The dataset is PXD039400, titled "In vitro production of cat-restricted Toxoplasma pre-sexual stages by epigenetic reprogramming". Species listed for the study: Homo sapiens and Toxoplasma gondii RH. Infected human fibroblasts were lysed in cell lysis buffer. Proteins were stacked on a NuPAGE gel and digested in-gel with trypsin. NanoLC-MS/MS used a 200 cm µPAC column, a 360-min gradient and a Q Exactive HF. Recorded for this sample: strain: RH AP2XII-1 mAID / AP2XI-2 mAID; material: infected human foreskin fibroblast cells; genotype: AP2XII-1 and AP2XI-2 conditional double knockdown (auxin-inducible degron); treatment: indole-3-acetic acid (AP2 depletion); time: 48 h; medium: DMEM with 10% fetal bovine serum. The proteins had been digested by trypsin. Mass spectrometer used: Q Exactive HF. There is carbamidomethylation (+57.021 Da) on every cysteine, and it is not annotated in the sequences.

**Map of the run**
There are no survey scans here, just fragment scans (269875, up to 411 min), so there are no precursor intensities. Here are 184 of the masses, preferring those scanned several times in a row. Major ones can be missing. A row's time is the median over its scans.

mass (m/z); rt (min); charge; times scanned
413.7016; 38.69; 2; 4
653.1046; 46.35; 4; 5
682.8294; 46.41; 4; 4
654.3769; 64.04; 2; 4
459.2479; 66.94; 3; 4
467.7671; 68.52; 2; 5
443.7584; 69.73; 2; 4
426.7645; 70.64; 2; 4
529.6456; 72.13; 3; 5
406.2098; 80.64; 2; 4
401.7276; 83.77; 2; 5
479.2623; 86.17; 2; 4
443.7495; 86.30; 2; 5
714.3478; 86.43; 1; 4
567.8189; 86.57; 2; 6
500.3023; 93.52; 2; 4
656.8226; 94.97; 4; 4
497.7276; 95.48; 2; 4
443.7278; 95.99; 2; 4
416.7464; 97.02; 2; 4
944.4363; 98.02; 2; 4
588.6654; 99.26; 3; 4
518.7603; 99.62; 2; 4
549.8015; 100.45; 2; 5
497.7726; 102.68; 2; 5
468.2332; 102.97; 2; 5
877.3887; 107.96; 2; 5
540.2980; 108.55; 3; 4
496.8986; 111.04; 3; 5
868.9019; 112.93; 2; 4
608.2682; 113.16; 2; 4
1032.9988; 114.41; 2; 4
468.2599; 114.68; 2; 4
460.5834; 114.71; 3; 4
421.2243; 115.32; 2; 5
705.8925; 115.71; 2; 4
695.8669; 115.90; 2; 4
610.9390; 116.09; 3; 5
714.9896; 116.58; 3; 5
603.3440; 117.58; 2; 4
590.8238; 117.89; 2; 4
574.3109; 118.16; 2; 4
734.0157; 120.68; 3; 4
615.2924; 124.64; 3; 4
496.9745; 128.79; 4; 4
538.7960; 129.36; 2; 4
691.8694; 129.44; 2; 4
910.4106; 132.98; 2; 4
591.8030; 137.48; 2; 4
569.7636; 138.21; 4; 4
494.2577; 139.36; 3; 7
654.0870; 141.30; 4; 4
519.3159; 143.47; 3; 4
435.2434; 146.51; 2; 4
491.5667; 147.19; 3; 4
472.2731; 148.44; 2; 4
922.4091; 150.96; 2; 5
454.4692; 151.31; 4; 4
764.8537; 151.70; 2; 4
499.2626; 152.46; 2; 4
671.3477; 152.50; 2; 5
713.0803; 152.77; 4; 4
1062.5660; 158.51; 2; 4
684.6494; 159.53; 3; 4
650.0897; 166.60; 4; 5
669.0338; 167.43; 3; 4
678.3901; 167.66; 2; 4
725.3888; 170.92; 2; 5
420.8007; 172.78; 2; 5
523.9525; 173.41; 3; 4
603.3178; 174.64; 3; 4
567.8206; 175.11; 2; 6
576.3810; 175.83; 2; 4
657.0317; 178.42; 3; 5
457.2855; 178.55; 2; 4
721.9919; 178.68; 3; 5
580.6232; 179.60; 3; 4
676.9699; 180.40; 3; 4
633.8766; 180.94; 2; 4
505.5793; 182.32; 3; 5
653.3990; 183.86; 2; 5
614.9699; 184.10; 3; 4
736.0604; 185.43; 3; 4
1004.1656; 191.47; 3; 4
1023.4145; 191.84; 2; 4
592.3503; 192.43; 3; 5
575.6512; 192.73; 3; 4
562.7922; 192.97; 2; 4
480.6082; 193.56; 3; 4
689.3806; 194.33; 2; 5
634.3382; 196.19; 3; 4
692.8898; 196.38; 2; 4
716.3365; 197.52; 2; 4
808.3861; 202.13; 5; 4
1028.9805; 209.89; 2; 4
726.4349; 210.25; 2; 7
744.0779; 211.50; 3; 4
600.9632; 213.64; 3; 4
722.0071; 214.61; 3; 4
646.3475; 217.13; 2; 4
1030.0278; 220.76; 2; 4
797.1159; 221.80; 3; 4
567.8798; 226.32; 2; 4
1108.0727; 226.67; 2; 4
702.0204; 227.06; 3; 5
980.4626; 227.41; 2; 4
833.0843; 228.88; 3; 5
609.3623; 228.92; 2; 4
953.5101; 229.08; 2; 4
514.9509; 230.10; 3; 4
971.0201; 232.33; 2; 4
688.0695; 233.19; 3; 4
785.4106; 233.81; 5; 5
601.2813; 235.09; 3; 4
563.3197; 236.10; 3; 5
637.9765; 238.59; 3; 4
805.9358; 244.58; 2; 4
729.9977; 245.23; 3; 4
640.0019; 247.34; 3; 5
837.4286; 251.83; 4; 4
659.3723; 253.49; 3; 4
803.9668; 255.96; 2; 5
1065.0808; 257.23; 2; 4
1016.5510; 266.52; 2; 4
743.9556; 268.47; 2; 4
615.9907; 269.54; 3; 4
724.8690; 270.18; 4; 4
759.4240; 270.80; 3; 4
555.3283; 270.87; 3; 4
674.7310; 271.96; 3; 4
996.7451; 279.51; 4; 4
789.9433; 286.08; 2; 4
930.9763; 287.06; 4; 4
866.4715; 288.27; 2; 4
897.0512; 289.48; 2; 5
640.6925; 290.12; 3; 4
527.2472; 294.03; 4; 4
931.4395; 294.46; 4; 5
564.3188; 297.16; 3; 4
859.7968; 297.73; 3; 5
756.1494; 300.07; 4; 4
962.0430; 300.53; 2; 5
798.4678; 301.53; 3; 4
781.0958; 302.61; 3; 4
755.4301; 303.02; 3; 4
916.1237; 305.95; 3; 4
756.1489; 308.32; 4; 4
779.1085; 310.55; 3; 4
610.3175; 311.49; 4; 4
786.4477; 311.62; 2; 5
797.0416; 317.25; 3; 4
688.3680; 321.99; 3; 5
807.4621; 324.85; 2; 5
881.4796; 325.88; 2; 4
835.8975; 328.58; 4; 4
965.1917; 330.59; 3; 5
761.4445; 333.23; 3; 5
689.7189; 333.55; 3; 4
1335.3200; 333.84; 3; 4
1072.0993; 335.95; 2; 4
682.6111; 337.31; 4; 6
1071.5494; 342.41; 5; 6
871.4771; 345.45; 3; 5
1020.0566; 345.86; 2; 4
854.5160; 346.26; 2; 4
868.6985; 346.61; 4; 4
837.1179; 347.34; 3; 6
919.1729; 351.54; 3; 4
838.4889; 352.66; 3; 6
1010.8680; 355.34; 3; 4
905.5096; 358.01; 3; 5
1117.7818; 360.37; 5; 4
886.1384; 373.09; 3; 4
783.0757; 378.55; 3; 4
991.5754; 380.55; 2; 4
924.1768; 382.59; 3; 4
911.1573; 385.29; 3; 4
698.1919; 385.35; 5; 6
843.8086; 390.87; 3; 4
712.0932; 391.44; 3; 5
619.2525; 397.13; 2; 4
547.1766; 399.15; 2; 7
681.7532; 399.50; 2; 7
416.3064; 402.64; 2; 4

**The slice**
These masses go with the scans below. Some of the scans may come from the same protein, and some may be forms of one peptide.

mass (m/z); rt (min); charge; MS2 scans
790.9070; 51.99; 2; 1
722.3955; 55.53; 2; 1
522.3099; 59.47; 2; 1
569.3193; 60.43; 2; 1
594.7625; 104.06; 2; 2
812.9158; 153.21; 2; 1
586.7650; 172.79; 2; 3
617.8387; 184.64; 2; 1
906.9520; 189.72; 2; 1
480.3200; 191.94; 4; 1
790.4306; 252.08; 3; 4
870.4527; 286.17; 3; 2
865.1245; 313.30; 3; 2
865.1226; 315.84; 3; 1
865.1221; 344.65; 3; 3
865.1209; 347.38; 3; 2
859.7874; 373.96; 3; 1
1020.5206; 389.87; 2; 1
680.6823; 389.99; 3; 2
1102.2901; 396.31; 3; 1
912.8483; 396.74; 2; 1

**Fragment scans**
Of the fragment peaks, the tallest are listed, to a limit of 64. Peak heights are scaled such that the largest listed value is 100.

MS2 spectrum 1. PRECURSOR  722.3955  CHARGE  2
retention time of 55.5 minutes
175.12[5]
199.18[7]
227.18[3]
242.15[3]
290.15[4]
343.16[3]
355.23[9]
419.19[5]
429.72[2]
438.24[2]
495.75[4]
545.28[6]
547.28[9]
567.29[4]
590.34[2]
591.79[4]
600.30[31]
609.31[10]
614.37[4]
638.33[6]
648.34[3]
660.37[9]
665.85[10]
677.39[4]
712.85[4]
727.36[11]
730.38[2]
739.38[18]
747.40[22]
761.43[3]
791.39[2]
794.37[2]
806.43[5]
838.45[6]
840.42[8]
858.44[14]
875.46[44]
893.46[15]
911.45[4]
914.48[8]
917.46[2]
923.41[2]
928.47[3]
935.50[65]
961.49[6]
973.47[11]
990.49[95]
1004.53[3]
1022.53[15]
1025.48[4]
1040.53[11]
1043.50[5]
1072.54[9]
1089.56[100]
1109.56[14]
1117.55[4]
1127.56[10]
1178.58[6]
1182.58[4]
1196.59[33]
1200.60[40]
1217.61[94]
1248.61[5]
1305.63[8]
Proposed peptides:
  IIQVDQSLKEDR, near certain, 99%
Protein: Protein transport protein Sec61 alpha subunit isoform 1, putative (BN1205_017200, B9PHN7, Toxoplasma gondii)
Fragment ions:
175.12,y1
199.18,a2
227.18,b2
242.15,IQ internal
290.15,y2
343.16,QVD internal
355.23,b3
419.19,y3
429.72,y7-NH3^2
438.24,y7^2
495.75,y8^2
545.28,y9^2
547.28,y4
600.30,y10-H2O^2
609.31,y10^2
660.37,y5
665.85,y11^2
730.38,y6-NH3
747.40,y6
858.44,y7-NH3
875.46,y7
973.47,y8-NH3
990.49,y8
1072.54,y9-NH3
1089.56,y9
1200.60,y10-NH3
1217.61,y10
Looks chimeric with: FTSSSPVTASAAYR, 2+, precursor 722.86. Ions: y5 567.29, y6 638.33, y7 739.38, y8 838.45, y9 935.50, y10 1022.53, y11 1109.56, y12 1196.59

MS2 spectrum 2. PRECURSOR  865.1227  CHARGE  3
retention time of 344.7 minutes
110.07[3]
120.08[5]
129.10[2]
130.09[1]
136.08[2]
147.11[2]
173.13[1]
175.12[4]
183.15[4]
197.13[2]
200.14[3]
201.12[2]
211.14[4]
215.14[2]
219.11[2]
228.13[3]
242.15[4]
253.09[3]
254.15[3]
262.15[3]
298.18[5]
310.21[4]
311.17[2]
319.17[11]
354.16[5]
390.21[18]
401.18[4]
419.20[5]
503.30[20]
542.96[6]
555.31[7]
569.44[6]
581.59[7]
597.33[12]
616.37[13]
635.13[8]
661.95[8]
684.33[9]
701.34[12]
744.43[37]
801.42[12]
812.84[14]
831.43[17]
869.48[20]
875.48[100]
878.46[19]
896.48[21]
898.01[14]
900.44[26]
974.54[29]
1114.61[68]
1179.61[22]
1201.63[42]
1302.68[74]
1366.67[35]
Proposed peptides:
  GTLM[Oxidation]ELGISPIVTSGM[Oxidation]VMQLLAGSR, near certain, 99%
Protein: Protein transport protein Sec61 alpha subunit isoform 1, putative (BN1205_017200, B9PHN7, Toxoplasma gondii)
Fragment ions:
173.13,IS-CO internal
175.12,y1
183.15,PI-CO internal
197.13,TL-H2O internal
201.12,IS internal
211.14,PI internal
215.14,TL internal
242.15,QL internal
254.15,b3-H2O
262.15,y2
298.18,ISP internal
310.21,PIV internal
319.17,y3
390.21,y4
401.18,b4-H2O
419.20,b4
503.30,y5
597.33,b6-CH4SO
616.37,y6
744.43,y7
831.43,b8
875.48,y8
900.44,b9-H2O
974.54,y9
1114.61,y11-CH4SO
1201.63,y12-CH4SO
1302.68,y13-CH4SO
1366.67,y13

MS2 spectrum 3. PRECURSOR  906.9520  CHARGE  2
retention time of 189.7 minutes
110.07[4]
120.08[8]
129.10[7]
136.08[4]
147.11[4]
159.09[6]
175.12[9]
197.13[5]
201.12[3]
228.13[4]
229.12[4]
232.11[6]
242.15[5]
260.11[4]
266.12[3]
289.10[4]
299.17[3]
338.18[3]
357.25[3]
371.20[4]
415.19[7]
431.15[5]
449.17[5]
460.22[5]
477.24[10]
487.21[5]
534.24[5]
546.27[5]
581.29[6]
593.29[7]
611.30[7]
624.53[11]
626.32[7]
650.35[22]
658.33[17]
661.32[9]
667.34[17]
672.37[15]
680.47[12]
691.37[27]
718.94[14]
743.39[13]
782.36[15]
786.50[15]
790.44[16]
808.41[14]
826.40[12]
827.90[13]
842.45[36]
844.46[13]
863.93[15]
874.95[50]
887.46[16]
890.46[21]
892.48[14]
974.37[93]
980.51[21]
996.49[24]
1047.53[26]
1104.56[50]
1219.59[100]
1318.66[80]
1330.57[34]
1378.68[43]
Proposed peptides: no confident match

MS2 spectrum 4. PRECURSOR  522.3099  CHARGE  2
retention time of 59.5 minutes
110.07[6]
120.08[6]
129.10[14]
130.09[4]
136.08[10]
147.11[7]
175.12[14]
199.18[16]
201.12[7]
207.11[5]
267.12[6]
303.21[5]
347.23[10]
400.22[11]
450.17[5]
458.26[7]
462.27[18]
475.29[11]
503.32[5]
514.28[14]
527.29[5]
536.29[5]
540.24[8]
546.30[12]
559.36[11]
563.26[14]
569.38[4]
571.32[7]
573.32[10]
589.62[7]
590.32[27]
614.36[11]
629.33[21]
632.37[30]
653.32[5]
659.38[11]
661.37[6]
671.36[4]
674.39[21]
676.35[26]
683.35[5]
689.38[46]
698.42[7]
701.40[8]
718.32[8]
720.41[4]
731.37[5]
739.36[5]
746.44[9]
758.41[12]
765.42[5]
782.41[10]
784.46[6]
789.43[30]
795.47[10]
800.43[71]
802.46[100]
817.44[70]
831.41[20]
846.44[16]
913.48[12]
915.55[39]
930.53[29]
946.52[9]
Compared with scan 1, the neutral mass is about 400.17 Da lighter. Shifted by that mass: scan 1's y4 to 147.11 (y1 here), y6 to 347.23 (y3 here), y7 to 475.29 (y4 here), y8 to 590.32 (y5 here), y9 to 689.38 (y6 here).
Proposed peptides:
  IIQVDQSLK, near certain, 99%
Protein: Protein transport protein Sec61 alpha subunit isoform 1, putative (BN1205_017200, B9PHN7, Toxoplasma gondii)
Fragment ions:
129.10,y1-H2O
130.09,y1-NH3
147.11,y1
199.18,a2
347.23,y3
400.22,y7-H2O^2
458.26,y4-NH3
475.29,y4
590.32,y5
689.38,y6
817.44,y7
930.53,y8

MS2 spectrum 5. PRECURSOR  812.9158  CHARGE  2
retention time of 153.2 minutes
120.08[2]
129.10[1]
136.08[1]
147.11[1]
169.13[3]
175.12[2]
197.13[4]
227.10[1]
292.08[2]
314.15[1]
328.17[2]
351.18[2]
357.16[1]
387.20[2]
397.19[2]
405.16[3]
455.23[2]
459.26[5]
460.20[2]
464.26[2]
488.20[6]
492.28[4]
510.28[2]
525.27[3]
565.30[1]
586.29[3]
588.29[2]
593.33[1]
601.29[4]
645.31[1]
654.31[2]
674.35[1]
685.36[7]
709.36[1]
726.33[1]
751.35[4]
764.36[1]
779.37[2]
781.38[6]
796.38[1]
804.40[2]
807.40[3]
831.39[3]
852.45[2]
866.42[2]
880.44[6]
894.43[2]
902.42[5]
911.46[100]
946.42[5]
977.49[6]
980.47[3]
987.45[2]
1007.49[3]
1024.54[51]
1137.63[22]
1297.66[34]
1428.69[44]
Proposed peptides:
  PVMCILPEVQAPDR, near certain, 99%
Protein: Protein transport protein Sec61 alpha subunit isoform 1, putative (BN1205_017200, B9PHN7, Toxoplasma gondii)
Fragment ions:
169.13,a2
175.12,y1
197.13,b2
227.10,PE internal
292.08,MC internal
328.17,b3
387.20,y3
405.16,MCI internal
460.20,a4
488.20,b4
525.27,PEVQA internal
586.29,y5
601.29,b5
685.36,y6
804.40,prec-NH3^2
894.43,y8-NH3
911.46,y8
1024.54,y9
1137.63,y10
1297.66,y11
1428.69,y12

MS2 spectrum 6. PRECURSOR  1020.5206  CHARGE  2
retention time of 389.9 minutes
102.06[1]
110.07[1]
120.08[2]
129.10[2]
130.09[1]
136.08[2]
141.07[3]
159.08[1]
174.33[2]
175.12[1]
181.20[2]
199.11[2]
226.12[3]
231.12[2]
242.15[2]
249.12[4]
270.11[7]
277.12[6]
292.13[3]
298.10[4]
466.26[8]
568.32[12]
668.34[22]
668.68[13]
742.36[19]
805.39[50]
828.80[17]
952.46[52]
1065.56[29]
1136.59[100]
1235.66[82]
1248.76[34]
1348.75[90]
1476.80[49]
Proposed peptides:
  GTEFEGALVALFHCLFTK, near certain, 99%
Protein: Protein transport protein Sec61 alpha subunit isoform 1, putative (BN1205_017200, B9PHN7, Toxoplasma gondii)
Fragment ions:
102.06,immonium E
110.07,immonium H
120.08,immonium F
129.10,y1-H2O
130.09,y1-NH3
141.07,b2-H2O
159.08,b2
249.12,FT internal
270.11,b3-H2O
277.12,EF internal
668.34,y5
805.39,y6
952.46,y7
1065.56,y8
1136.59,y9
1235.66,y10
1348.75,y11
1476.80,y13

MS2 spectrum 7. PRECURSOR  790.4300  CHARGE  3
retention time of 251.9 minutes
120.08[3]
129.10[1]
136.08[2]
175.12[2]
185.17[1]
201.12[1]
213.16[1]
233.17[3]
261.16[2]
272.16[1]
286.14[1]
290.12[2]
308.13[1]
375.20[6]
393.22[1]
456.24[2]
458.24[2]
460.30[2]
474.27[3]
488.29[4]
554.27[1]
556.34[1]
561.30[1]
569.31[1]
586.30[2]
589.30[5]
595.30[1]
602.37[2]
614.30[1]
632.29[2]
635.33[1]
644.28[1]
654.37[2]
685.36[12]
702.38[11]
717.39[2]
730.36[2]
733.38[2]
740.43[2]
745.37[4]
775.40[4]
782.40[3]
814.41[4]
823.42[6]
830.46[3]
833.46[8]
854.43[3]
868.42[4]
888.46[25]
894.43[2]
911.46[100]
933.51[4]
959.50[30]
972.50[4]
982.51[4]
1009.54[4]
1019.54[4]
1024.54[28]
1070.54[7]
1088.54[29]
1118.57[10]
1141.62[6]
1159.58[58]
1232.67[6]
Against scan 5, the neutral mass is about 744.45 Da heavier. Shared peaks include that scan's y1, y5, y6, y8 and y9. Shifted by that mass: that scan's b4 to 1232.67 (b10 here).
Proposed peptides:
  FLNLIKPVM[Oxidation]CILPEVQAPDR, near certain, 99%
Protein: Protein transport protein Sec61 alpha subunit isoform 1, putative (BN1205_017200, B9PHN7, Toxoplasma gondii)
Fragment ions:
120.08,immonium F
175.12,y1
233.17,a2
261.16,b2
375.20,b3
456.24,y8^2
458.24,y4
460.30,a4
488.29,b4
586.30,y5
685.36,y6
814.41,y7
894.43,y8-NH3
911.46,y8
1024.54,y9
1232.67,b10

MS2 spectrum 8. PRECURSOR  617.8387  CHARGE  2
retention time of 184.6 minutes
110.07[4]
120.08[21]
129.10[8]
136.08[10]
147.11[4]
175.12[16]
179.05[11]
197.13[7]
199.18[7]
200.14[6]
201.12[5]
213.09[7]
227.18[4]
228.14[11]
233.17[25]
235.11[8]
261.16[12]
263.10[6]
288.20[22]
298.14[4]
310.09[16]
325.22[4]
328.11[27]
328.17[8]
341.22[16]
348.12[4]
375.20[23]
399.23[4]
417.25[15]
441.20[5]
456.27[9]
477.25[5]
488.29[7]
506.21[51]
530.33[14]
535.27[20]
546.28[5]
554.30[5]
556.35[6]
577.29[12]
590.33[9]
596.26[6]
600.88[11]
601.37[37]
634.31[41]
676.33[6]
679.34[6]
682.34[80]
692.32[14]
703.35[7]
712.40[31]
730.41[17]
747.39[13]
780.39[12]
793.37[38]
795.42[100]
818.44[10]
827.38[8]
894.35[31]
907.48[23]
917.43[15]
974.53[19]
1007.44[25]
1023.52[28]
Against scan 7, this peptide measures about 1134.61 Da lighter. The peaks in common include scan 7's b2, b3 and b4.
Proposed peptides:
  FLNLIKPVMC, near certain, 99%
Protein: Protein transport protein Sec61 alpha subunit isoform 1, putative (BN1205_017200, B9PHN7, Toxoplasma gondii)
Fragment ions:
120.08,immonium F
179.05,y1
233.17,a2
261.16,b2
310.09,y2
325.22,KPV internal
328.17,PVM internal
341.22,LNL internal
375.20,b3
456.27,KPVM internal
488.29,b4
506.21,y4
601.37,b5
634.31,y5
747.39,y6

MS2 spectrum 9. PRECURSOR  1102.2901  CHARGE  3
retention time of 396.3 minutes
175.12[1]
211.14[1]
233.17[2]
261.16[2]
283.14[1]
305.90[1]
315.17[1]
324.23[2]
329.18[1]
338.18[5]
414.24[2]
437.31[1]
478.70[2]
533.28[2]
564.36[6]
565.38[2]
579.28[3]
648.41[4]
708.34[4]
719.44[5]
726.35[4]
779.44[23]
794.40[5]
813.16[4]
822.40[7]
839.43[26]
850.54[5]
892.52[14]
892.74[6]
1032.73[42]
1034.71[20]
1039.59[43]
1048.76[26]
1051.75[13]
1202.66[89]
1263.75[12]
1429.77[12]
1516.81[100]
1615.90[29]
Proposed peptides:
  LFYTSNIPIILQTALVSNLYFLSQLLYR isolated at M+1, very likely, 90%
Protein: Protein transport protein Sec61 alpha subunit isoform 1, putative (BN1205_017200, B9PHN7, Toxoplasma gondii)
Fragment ions:
175.12,y1
211.14,IP internal
233.17,a2
261.16,b2
315.17,SNI internal
324.23,IPI internal
338.18,y2
414.24,LQTA internal
437.31,IPII internal
564.36,y4
708.34,b6-H2O
726.35,b6
779.44,y6
822.40,b7-NH3
839.43,b7
892.52,y7
1039.59,y8
1202.66,y9
1429.77,y11
1516.81,y12
1615.90,y13

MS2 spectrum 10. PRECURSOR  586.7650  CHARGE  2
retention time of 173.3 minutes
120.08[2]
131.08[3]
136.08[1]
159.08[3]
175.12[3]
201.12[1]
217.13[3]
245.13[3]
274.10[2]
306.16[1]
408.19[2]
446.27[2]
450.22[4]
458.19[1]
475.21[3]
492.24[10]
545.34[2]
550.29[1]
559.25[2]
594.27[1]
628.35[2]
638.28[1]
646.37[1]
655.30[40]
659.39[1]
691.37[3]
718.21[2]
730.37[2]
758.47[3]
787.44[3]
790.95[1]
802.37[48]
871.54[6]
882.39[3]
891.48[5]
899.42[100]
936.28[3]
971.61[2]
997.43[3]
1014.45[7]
Proposed peptides:
  SADPFYWMR, near certain, 99%
Protein: Protein transport protein Sec61 alpha subunit isoform 1, putative (BN1205_017200, B9PHN7, Toxoplasma gondii) (or a close relative)
Fragment ions:
120.08,immonium F
131.08,a2
136.08,immonium Y
159.08,b2
175.12,y1
217.13,PF-CO internal
245.13,PF internal
274.10,b3
306.16,y2
408.19,PFY internal
450.22,y6^2
475.21,y3-NH3
492.24,y3
655.30,y4
802.37,y5
882.39,y6-NH3
899.42,y6
997.43,y7-NH3
1014.45,y7

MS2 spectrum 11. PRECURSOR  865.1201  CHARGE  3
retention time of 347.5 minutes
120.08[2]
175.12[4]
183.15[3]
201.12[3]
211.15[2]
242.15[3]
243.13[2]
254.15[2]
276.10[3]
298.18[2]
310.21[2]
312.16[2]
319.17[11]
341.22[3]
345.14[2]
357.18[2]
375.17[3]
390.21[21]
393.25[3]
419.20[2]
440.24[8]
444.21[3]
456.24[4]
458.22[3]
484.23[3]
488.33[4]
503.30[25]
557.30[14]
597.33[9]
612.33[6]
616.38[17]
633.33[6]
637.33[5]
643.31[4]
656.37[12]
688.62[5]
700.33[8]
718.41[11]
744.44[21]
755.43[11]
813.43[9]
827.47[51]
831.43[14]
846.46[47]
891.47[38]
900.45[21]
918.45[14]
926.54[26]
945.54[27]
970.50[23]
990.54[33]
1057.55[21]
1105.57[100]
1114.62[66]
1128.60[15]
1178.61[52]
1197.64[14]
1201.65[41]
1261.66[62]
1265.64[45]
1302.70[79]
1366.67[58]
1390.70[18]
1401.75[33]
The same precursor as scan 2, but 3 min later. A modification may sit on another residue here, which would move the fragments between the two sites. Recurring here: that scan's b8, y1, y3, y4, y5, y6, y7 and y13.
Proposed peptides:
  GTLM[Oxidation]ELGISPIVTSGMVM[Oxidation]QLLAGSR, near certain, 99%
Protein: Protein transport protein Sec61 alpha subunit isoform 1, putative (BN1205_017200, B9PHN7, Toxoplasma gondii)
Fragment ions:
175.12,y1
242.15,LAG internal
254.15,b3-H2O
276.10,SGM internal
298.18,ISP internal
310.21,PIV internal
319.17,y3
375.17,VM[Oxidation]Q internal
390.21,y4
419.20,b4
503.30,y5
597.33,b6-CH4SO
616.38,y6
633.33,y12^2
643.31,b6-H2O
700.33,b7-H2O
744.44,y7
813.43,b8-H2O
827.47,y8-CH4SO
831.43,b8
891.47,y8
900.45,b9-H2O
918.45,b9
926.54,y9-CH4SO
990.54,y9
1128.60,b11
1178.61,y11
1201.65,y12-CH4SO
1265.64,y12
1366.67,y13
1401.75,y14-CH4SO

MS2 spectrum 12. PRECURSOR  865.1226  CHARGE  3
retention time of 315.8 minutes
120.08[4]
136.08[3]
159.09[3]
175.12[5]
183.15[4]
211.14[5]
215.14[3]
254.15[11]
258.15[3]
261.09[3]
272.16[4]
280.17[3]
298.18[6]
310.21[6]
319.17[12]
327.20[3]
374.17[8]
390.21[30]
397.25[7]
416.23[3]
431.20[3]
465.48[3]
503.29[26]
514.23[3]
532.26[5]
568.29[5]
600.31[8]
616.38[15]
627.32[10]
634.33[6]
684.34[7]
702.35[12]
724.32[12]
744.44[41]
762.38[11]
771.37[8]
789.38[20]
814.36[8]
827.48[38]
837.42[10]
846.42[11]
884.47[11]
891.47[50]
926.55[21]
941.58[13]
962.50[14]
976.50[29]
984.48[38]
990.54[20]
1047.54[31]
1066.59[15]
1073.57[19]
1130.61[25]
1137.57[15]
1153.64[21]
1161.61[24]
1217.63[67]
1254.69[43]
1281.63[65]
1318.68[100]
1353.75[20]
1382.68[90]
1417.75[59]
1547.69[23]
Same precursor as scan 2, but 29 min earlier. A modification may sit on another residue here, which would move the fragments between the two sites. Recurring here: scan 2's y1, y3, y4, y5, y6 and y7.
Proposed peptides:
  GTLMELGISPIVTSGM[Oxidation]VM[Oxidation]QLLAGSR, very likely, 95%
Protein: Protein transport protein Sec61 alpha subunit isoform 1, putative (BN1205_017200, B9PHN7, Toxoplasma gondii)
Fragment ions:
175.12,y1
254.15,b3-H2O
258.15,GIS internal
272.16,b3
280.17,ISP-H2O internal
298.18,ISP internal
310.21,PIV internal
319.17,y3
374.17,LME internal
390.21,y4
397.25,SPIV internal
503.29,y5
514.23,b5-H2O
616.38,y6
627.32,b6-H2O
684.34,b7-H2O
702.35,b7
744.44,y7
827.48,y8-CH4SO
884.47,b9-H2O
891.47,y8
926.55,y9-CH4SO
990.54,y9
1073.57,y10-CH4SO
1130.61,y11-CH4SO
1137.57,y10
1161.61,y22^2
1217.63,y12-CH4SO
1281.63,y12
1318.68,y13-CH4SO
1382.68,y13
1417.75,y14-CH4SO

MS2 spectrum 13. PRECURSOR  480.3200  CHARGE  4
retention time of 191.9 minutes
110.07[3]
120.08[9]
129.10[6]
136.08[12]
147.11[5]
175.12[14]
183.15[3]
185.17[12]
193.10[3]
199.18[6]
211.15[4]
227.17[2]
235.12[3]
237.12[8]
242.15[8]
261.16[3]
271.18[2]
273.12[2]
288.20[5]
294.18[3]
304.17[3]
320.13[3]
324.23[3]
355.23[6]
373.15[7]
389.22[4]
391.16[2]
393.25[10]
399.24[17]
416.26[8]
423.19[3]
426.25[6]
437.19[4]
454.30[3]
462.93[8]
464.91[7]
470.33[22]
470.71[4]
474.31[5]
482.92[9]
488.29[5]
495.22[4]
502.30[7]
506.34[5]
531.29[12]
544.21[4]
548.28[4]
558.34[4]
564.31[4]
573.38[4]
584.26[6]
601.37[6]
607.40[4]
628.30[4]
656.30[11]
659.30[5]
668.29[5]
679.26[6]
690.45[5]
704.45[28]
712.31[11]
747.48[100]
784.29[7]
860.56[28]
Proposed peptides: unassigned

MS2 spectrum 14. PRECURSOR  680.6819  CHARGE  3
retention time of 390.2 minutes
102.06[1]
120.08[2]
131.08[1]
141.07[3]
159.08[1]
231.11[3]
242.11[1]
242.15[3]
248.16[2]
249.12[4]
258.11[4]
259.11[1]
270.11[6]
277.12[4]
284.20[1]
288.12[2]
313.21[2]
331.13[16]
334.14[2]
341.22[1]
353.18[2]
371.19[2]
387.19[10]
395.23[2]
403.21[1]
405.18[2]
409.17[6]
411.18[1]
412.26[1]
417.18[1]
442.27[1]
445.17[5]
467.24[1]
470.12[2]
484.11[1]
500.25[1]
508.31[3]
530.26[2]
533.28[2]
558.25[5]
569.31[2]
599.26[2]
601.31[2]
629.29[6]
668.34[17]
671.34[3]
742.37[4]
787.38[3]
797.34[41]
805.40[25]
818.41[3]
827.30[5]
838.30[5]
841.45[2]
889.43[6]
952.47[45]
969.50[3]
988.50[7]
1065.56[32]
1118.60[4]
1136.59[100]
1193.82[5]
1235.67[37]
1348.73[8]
The same neutral mass as scan 6, in a different charge state and at about the same time. Recurring here: that scan's b2, y5, y6, y7, y8, y9, y10 and y11.
Proposed peptides:
  GTEFEGALVALFHCLFTK, near certain, 99%
Protein: Protein transport protein Sec61 alpha subunit isoform 1, putative (BN1205_017200, B9PHN7, Toxoplasma gondii)
Fragment ions:
102.06,immonium E
120.08,immonium F
131.08,a2
141.07,b2-H2O
159.08,b2
231.11,FT-H2O internal
242.15,GAL internal
248.16,y2
249.12,FT internal
258.11,EGA internal
259.11,EF-H2O internal
270.11,b3-H2O
277.12,EF internal
284.20,ALV internal
288.12,b3
334.14,FEG internal
341.22,GALV internal
371.19,EGAL internal
395.23,y3
403.21,y6^2
405.18,FEGA internal
411.18,HCL internal
417.18,b4-H2O
508.31,y4
558.25,LFHC internal
668.34,y5
805.40,y6
952.47,y7
1065.56,y8
1136.59,y9
1235.67,y10
1348.73,y11

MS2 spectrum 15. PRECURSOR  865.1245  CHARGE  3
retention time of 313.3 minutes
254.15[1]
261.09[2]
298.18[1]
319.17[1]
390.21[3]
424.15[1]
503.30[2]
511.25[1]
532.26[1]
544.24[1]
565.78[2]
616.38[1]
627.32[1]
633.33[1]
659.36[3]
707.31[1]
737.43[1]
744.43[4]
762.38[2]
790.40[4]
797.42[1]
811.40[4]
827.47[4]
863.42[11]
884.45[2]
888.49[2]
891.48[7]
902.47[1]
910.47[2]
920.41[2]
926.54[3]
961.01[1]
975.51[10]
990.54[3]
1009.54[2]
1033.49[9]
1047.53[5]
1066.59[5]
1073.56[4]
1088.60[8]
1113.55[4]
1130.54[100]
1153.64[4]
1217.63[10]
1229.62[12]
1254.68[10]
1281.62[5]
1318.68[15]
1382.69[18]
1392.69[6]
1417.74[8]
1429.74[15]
Same precursor as scan 2, but 31 min earlier. A modification may sit on another residue here, which would move the fragments between the two sites. Shared peaks include scan 2's y3, y4, y5, y6 and y7.
Proposed peptides:
  GTLMELGISPIVTSGM[Oxidation]VM[Oxidation]QLLAGSR, very likely, 90%
Protein: Protein transport protein Sec61 alpha subunit isoform 1, putative (BN1205_017200, B9PHN7, Toxoplasma gondii)
Fragment ions:
254.15,b3-H2O
319.17,y3
390.21,y4
503.30,y5
616.38,y6
627.32,b6-H2O
744.43,y7
797.42,b8-H2O
827.47,y8-CH4SO
884.45,b9-H2O
891.48,y8
902.47,b9
926.54,y9-CH4SO
990.54,y9
1217.63,y12-CH4SO
1281.62,y12
1318.68,y13-CH4SO
1382.69,y13
1417.74,y14-CH4SO

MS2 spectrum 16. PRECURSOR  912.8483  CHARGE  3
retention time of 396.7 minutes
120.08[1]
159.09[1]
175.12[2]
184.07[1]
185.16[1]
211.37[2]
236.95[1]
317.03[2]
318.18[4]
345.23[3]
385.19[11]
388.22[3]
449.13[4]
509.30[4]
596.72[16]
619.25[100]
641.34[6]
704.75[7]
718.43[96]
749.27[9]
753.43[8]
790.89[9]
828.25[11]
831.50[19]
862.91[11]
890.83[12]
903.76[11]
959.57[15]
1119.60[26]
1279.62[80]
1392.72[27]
Proposed peptides:
  VLWTLVSLAVFLICCQIPLYGIR isolated at M+2, very likely, 90%
Protein: Protein transport protein Sec61 alpha subunit isoform 1, putative (BN1205_017200, B9PHN7, Toxoplasma gondii)
Fragment ions:
120.08,immonium F
159.09,immonium W
175.12,y1
185.16,a2
318.18,AVF internal
345.23,y3
449.13,CCQ internal
718.43,y6
831.50,y7
959.57,y8
1119.60,y9
1279.62,y10
1392.72,y11

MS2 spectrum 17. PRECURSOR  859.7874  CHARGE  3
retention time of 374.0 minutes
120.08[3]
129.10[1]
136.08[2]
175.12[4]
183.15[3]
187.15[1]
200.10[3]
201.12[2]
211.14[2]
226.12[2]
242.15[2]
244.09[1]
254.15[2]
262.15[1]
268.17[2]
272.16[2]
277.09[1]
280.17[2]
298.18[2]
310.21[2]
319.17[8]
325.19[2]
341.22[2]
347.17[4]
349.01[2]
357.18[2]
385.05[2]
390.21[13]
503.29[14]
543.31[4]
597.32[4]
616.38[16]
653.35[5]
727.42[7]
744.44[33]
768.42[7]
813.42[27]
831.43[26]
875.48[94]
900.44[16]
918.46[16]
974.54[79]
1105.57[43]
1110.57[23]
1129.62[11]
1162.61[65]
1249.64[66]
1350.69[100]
Against scan 11, the neutral mass is about 16.00 Da lighter. Recurring here: scan 11's b8, b9, y1, y3, y4, y5, y6 and y7. Moved by the same mass: that scan's y8 to 875.48, y9 to 974.54, y11 to 1162.61, y12 to 1249.64, y13 to 1350.69.
Proposed peptides:
  GTLM[Oxidation]ELGISPIVTSGMVMQLLAGSR, near certain, 99%
Protein: Protein transport protein Sec61 alpha subunit isoform 1, putative (BN1205_017200, B9PHN7, Toxoplasma gondii)
Fragment ions:
175.12,y1
183.15,PI-CO internal
201.12,IS internal
211.14,PI internal
242.15,QL internal
254.15,b3-H2O
262.15,y2
272.16,b3
277.09,M[Oxidation]E internal
280.17,ISP-H2O internal
298.18,ISP internal
310.21,PIV internal
319.17,y3
390.21,y4
503.29,y5
616.38,y6
727.42,y7-NH3
744.44,y7
813.42,b8-H2O
831.43,b8
875.48,y8
900.44,b9-H2O
918.46,b9
974.54,y9
1105.57,y10
1110.57,b11-H2O
1162.61,y11
1249.64,y12
1350.69,y13

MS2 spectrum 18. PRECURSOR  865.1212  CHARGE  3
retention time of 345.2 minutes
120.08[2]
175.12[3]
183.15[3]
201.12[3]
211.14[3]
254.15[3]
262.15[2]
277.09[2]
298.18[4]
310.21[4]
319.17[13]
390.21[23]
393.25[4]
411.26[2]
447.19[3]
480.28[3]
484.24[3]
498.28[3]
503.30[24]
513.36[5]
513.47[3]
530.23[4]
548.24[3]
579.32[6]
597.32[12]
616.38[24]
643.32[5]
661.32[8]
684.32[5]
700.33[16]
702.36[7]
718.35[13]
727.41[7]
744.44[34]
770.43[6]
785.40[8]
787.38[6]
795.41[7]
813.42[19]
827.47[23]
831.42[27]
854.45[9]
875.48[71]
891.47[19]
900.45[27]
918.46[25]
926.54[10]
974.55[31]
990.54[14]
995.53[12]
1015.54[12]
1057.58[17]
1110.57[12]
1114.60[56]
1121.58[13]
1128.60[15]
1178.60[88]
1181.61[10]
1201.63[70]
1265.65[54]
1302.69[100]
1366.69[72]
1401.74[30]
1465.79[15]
Same precursor as scan 11, but 2 min earlier. A modification may sit on another residue here, which would move the fragments between the two sites. Shared peaks include scan 11's y3, y4, y5, y6, y7, y11, y12 and y13.
Proposed peptides:
  GTLM[Oxidation]ELGISPIVTSGM[Oxidation]VMQLLAGSR, very likely, 85%
  GTLM[Oxidation]ELGISPIVTSGMVM[Oxidation]QLLAGSR, long shot, 15%
Too few site-determining ions to place the modification firmly.
Protein: Protein transport protein Sec61 alpha subunit isoform 1, putative (BN1205_017200, B9PHN7, Toxoplasma gondii)
Fragment ions, taking the likeliest candidate:
175.12,y1
183.15,PI-CO internal
201.12,IS internal
211.14,PI internal
254.15,b3-H2O
262.15,y2
277.09,M[Oxidation]E internal
298.18,ISP internal
310.21,PIV internal
319.17,y3
390.21,y4
411.26,ISPI internal
447.19,M[Oxidation]ELG internal
484.24,b5-CH4SO
503.30,y5
530.23,b5-H2O
548.24,b5
597.32,b6-CH4SO
616.38,y6
643.32,b6-H2O
661.32,b6
700.33,b7-H2O
718.35,b7
727.41,y7-NH3
744.44,y7
813.42,b8-H2O
831.42,b8
875.48,y8
900.45,b9-H2O
918.46,b9
974.55,y9
1057.58,y10-CH4SO
1110.57,b11-H2O
1114.60,y11-CH4SO
1121.58,y10
1128.60,b11
1178.60,y11
1201.63,y12-CH4SO
1265.65,y12
1302.69,y13-CH4SO
1366.69,y13

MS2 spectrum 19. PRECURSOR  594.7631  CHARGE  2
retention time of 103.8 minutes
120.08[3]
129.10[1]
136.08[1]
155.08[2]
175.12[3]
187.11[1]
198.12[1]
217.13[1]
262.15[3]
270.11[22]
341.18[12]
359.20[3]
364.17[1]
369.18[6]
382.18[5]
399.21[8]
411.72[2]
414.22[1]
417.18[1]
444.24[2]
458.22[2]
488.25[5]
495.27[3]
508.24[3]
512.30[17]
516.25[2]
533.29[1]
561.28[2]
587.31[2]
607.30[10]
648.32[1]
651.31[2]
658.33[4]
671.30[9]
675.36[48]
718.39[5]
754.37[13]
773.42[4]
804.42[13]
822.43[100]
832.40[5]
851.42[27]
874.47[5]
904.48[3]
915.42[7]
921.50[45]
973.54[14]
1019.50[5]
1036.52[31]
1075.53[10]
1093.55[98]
Against scan 10, this peptide measures about 16.00 Da heavier. The peaks in common include that scan's y1. Shifted by that mass, divided by the ion's charge: scan 10's y3 to 508.24, y4 to 671.30, y6 to 915.42, y6^2 to 458.22.
Proposed peptides:
  SADPFYWM[Oxidation]R, very likely, 90%
Protein: Protein transport protein Sec61 alpha subunit isoform 1, putative (BN1205_017200, B9PHN7, Toxoplasma gondii) (or a close relative)
Fragment ions:
120.08,immonium F
136.08,immonium Y
175.12,y1
444.24,y3-CH4SO
458.22,y6^2
508.24,y3
607.30,y4-CH4SO
671.30,y4
754.37,y5-CH4SO
851.42,y6-CH4SO
915.42,y6

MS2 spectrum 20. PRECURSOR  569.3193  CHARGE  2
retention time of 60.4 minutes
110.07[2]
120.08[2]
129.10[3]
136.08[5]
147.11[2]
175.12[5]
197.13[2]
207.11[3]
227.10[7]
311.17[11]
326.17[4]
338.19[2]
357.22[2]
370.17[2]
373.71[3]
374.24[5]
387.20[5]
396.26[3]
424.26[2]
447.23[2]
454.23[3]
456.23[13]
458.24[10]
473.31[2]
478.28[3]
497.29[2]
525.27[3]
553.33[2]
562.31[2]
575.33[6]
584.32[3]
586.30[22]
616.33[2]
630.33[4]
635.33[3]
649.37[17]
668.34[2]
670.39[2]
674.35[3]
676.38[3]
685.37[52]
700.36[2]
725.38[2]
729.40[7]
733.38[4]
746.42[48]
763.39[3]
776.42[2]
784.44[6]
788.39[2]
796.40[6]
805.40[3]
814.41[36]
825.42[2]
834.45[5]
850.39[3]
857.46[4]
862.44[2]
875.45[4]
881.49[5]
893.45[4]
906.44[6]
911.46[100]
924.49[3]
Compared with scan 5, this peptide measures about 487.19 Da lighter. The peaks in common include scan 5's y1, y3, y5, y6 and y8.
Proposed peptides:
  ILPEVQAPDR, near certain, 99%
Protein: Protein transport protein Sec61 alpha subunit isoform 1, putative (BN1205_017200, B9PHN7, Toxoplasma gondii)
Fragment ions:
175.12,y1
227.10,PE internal
326.17,PEV internal
370.17,y3-NH3
387.20,y3
447.23,y8-H2O^2
454.23,PEVQ internal
456.23,y8^2
458.24,y4
525.27,PEVQA internal
586.30,y5
668.34,y6-NH3
685.37,y6
796.40,y7-H2O
814.41,y7
893.45,y8-H2O
911.46,y8

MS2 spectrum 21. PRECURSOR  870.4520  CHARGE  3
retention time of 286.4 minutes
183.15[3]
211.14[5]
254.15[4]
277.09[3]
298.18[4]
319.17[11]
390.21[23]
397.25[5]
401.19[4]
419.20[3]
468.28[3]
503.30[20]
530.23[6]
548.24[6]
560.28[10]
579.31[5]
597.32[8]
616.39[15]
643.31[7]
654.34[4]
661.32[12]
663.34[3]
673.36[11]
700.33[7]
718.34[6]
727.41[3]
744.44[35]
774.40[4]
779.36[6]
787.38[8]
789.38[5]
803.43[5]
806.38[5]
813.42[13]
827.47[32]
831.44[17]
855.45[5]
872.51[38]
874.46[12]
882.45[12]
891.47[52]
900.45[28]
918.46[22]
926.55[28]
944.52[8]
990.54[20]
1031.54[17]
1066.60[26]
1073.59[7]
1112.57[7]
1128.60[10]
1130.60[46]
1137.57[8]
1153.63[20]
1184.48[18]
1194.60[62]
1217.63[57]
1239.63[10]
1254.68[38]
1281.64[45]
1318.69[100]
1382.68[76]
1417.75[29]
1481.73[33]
Relative to scan 15, this peptide measures about 15.98 Da heavier. Shared peaks include scan 15's y3, y4, y5, y6, y7, y12 and y13. Moved by the same mass: that scan's b9 to 918.46.
Proposed peptides:
  GTLM[Oxidation]ELGISPIVTSGMVM[Dioxidation]QLLAGSR, toss-up, 55%
  GTLM[Oxidation]ELGISPIVTSGM[Dioxidation]VMQLLAGSR, long shot, 30%
Too few site-determining ions to place the modification firmly.
Protein: Protein transport protein Sec61 alpha subunit isoform 1, putative (BN1205_017200, B9PHN7, Toxoplasma gondii)
Fragment ions, taking the likeliest candidate:
183.15,PI-CO internal
211.14,PI internal
254.15,b3-H2O
277.09,M[Oxidation]E internal
298.18,ISP internal
319.17,y3
390.21,y4
397.25,SPIV internal
401.19,b4-H2O
419.20,b4
503.30,y5
530.23,b5-H2O
548.24,b5
560.28,y10-H2O^2
597.32,b6-CH4SO
616.39,y6
643.31,b6-H2O
661.32,b6
700.33,b7-H2O
718.34,b7
727.41,y7-NH3
744.44,y7
803.43,a8
813.42,b8-H2O
831.44,b8
900.45,b9-H2O
918.46,b9
1031.54,y20^2
1128.60,b11
1137.57,y10
1194.60,y11
1217.63,y23-NH3^2
1281.64,y12
1382.68,y13
1481.73,y14

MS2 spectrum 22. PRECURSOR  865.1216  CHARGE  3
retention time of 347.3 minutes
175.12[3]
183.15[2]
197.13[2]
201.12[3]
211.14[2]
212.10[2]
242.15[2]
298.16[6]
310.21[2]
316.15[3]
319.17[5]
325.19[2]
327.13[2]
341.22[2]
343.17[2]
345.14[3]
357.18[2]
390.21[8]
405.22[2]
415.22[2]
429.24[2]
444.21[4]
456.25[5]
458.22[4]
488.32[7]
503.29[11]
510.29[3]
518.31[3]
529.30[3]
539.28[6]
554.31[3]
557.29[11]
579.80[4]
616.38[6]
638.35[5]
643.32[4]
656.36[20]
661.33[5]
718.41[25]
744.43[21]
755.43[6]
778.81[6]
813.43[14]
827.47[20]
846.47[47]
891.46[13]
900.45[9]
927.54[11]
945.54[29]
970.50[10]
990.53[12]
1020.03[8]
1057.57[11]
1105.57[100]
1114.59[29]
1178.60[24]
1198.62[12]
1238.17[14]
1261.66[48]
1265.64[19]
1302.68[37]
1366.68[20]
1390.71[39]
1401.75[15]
The same precursor as scan 18, but 2 min later. A modification may sit on another residue here, which would move the fragments between the two sites. The peaks in common include that scan's y3, y4, y5, y6, y7, y11, y12 and y13.
Proposed peptides:
  GTLM[Oxidation]ELGISPIVTSGMVM[Oxidation]QLLAGSR, near certain, 99%
Protein: Protein transport protein Sec61 alpha subunit isoform 1, putative (BN1205_017200, B9PHN7, Toxoplasma gondii)
Fragment ions:
175.12,y1
242.15,LAG internal
310.21,PIV internal
319.17,y3
390.21,y4
503.29,y5
616.38,y6
643.32,b6-H2O
661.33,b6
744.43,y7
813.43,b8-H2O
891.46,y8
900.45,b9-H2O
990.53,y9
1178.60,y11
1265.64,y12
1302.68,y13-CH4SO
1366.68,y13
1401.75,y14-CH4SO

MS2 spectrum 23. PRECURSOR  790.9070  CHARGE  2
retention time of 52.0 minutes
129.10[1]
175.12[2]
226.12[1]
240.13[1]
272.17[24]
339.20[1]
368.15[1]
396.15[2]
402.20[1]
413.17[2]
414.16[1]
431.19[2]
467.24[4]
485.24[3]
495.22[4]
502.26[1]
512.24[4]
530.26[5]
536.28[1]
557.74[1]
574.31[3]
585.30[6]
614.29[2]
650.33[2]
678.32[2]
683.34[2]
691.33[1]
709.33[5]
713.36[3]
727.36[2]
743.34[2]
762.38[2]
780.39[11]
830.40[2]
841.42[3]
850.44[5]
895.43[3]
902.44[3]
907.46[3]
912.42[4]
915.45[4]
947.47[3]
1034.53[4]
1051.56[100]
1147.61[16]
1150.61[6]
Proposed peptides:
  AGTSNVPLQQPTDPR, near certain, 99%
Protein: RING-type E3 ubiquitin transferase (BN1205_108960, B6KLD8, Toxoplasma gondii)
Fragment ions:
175.12,y1
226.12,QP internal
272.17,y2
339.20,PLQ internal
431.19,b5
502.26,a6
512.24,b6-H2O
530.26,b6
585.30,y5
713.36,y6
841.42,y7
850.44,b9-H2O
1034.53,y9-NH3
1051.56,y9

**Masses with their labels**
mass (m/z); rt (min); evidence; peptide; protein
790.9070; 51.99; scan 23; AGTSNVPLQQPTDPR; RING-type E3 ubiquitin transferase (B6KLD8)
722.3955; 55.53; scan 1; IIQVDQSLKEDR; Protein transport protein Sec61 alpha subunit isoform 1, putative (B9PHN7)
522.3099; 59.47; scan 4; IIQVDQSLK; Protein transport protein Sec61 alpha subunit isoform 1, putative (B9PHN7)
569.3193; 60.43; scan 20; ILPEVQAPDR; Protein transport protein Sec61 alpha subunit isoform 1, putative (B9PHN7)
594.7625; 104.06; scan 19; SADPFYWM[Oxidation]R; Protein transport protein Sec61 alpha subunit isoform 1, putative (B9PHN7) (or a close relative)
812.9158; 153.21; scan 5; PVMCILPEVQAPDR; Protein transport protein Sec61 alpha subunit isoform 1, putative (B9PHN7)
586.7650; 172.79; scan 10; SADPFYWMR; Protein transport protein Sec61 alpha subunit isoform 1, putative (B9PHN7) (or a close relative)
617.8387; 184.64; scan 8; FLNLIKPVMC; Protein transport protein Sec61 alpha subunit isoform 1, putative (B9PHN7)
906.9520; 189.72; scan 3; unknown; -
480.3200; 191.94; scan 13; unknown; -
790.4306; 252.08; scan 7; FLNLIKPVM[Oxidation]CILPEVQAPDR; Protein transport protein Sec61 alpha subunit isoform 1, putative (B9PHN7)
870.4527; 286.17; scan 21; GTLM[Oxidation]ELGISPIVTSGMVM[Dioxidation]QLLAGSR (site uncertain); Protein transport protein Sec61 alpha subunit isoform 1, putative (B9PHN7)
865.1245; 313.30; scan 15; GTLMELGISPIVTSGM[Oxidation]VM[Oxidation]QLLAGSR; Protein transport protein Sec61 alpha subunit isoform 1, putative (B9PHN7)
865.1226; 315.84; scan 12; GTLMELGISPIVTSGM[Oxidation]VM[Oxidation]QLLAGSR; Protein transport protein Sec61 alpha subunit isoform 1, putative (B9PHN7)
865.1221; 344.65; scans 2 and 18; GTLM[Oxidation]ELGISPIVTSGM[Oxidation]VMQLLAGSR; Protein transport protein Sec61 alpha subunit isoform 1, putative (B9PHN7)
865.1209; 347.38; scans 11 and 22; GTLM[Oxidation]ELGISPIVTSGMVM[Oxidation]QLLAGSR; Protein transport protein Sec61 alpha subunit isoform 1, putative (B9PHN7)
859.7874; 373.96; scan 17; GTLM[Oxidation]ELGISPIVTSGMVMQLLAGSR; Protein transport protein Sec61 alpha subunit isoform 1, putative (B9PHN7)
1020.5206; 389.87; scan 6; GTEFEGALVALFHCLFTK; Protein transport protein Sec61 alpha subunit isoform 1, putative (B9PHN7)
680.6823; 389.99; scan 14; GTEFEGALVALFHCLFTK; Protein transport protein Sec61 alpha subunit isoform 1, putative (B9PHN7)
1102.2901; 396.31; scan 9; LFYTSNIPIILQTALVSNLYFLSQLLYR isolated at M+1; Protein transport protein Sec61 alpha subunit isoform 1, putative (B9PHN7)
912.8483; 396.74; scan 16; VLWTLVSLAVFLICCQIPLYGIR isolated at M+2; Protein transport protein Sec61 alpha subunit isoform 1, putative (B9PHN7)

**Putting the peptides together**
- Scans 1, 2, 4, 5, 6, 7, 8, 9, 10, 11, 12, 14, 15, 16, 17, 18, 19, 20, 21 and 22: 11 peptides of Protein transport protein Sec61 alpha subunit isoform 1, putative (BN1205_017200, B9PHN7, Toxoplasma gondii). These scans cover residues 7-26, 34-56, 60-68, 76-112, 209-226 and 286-313 of its 473 residues. 1 of the peptides could also come from a close relative.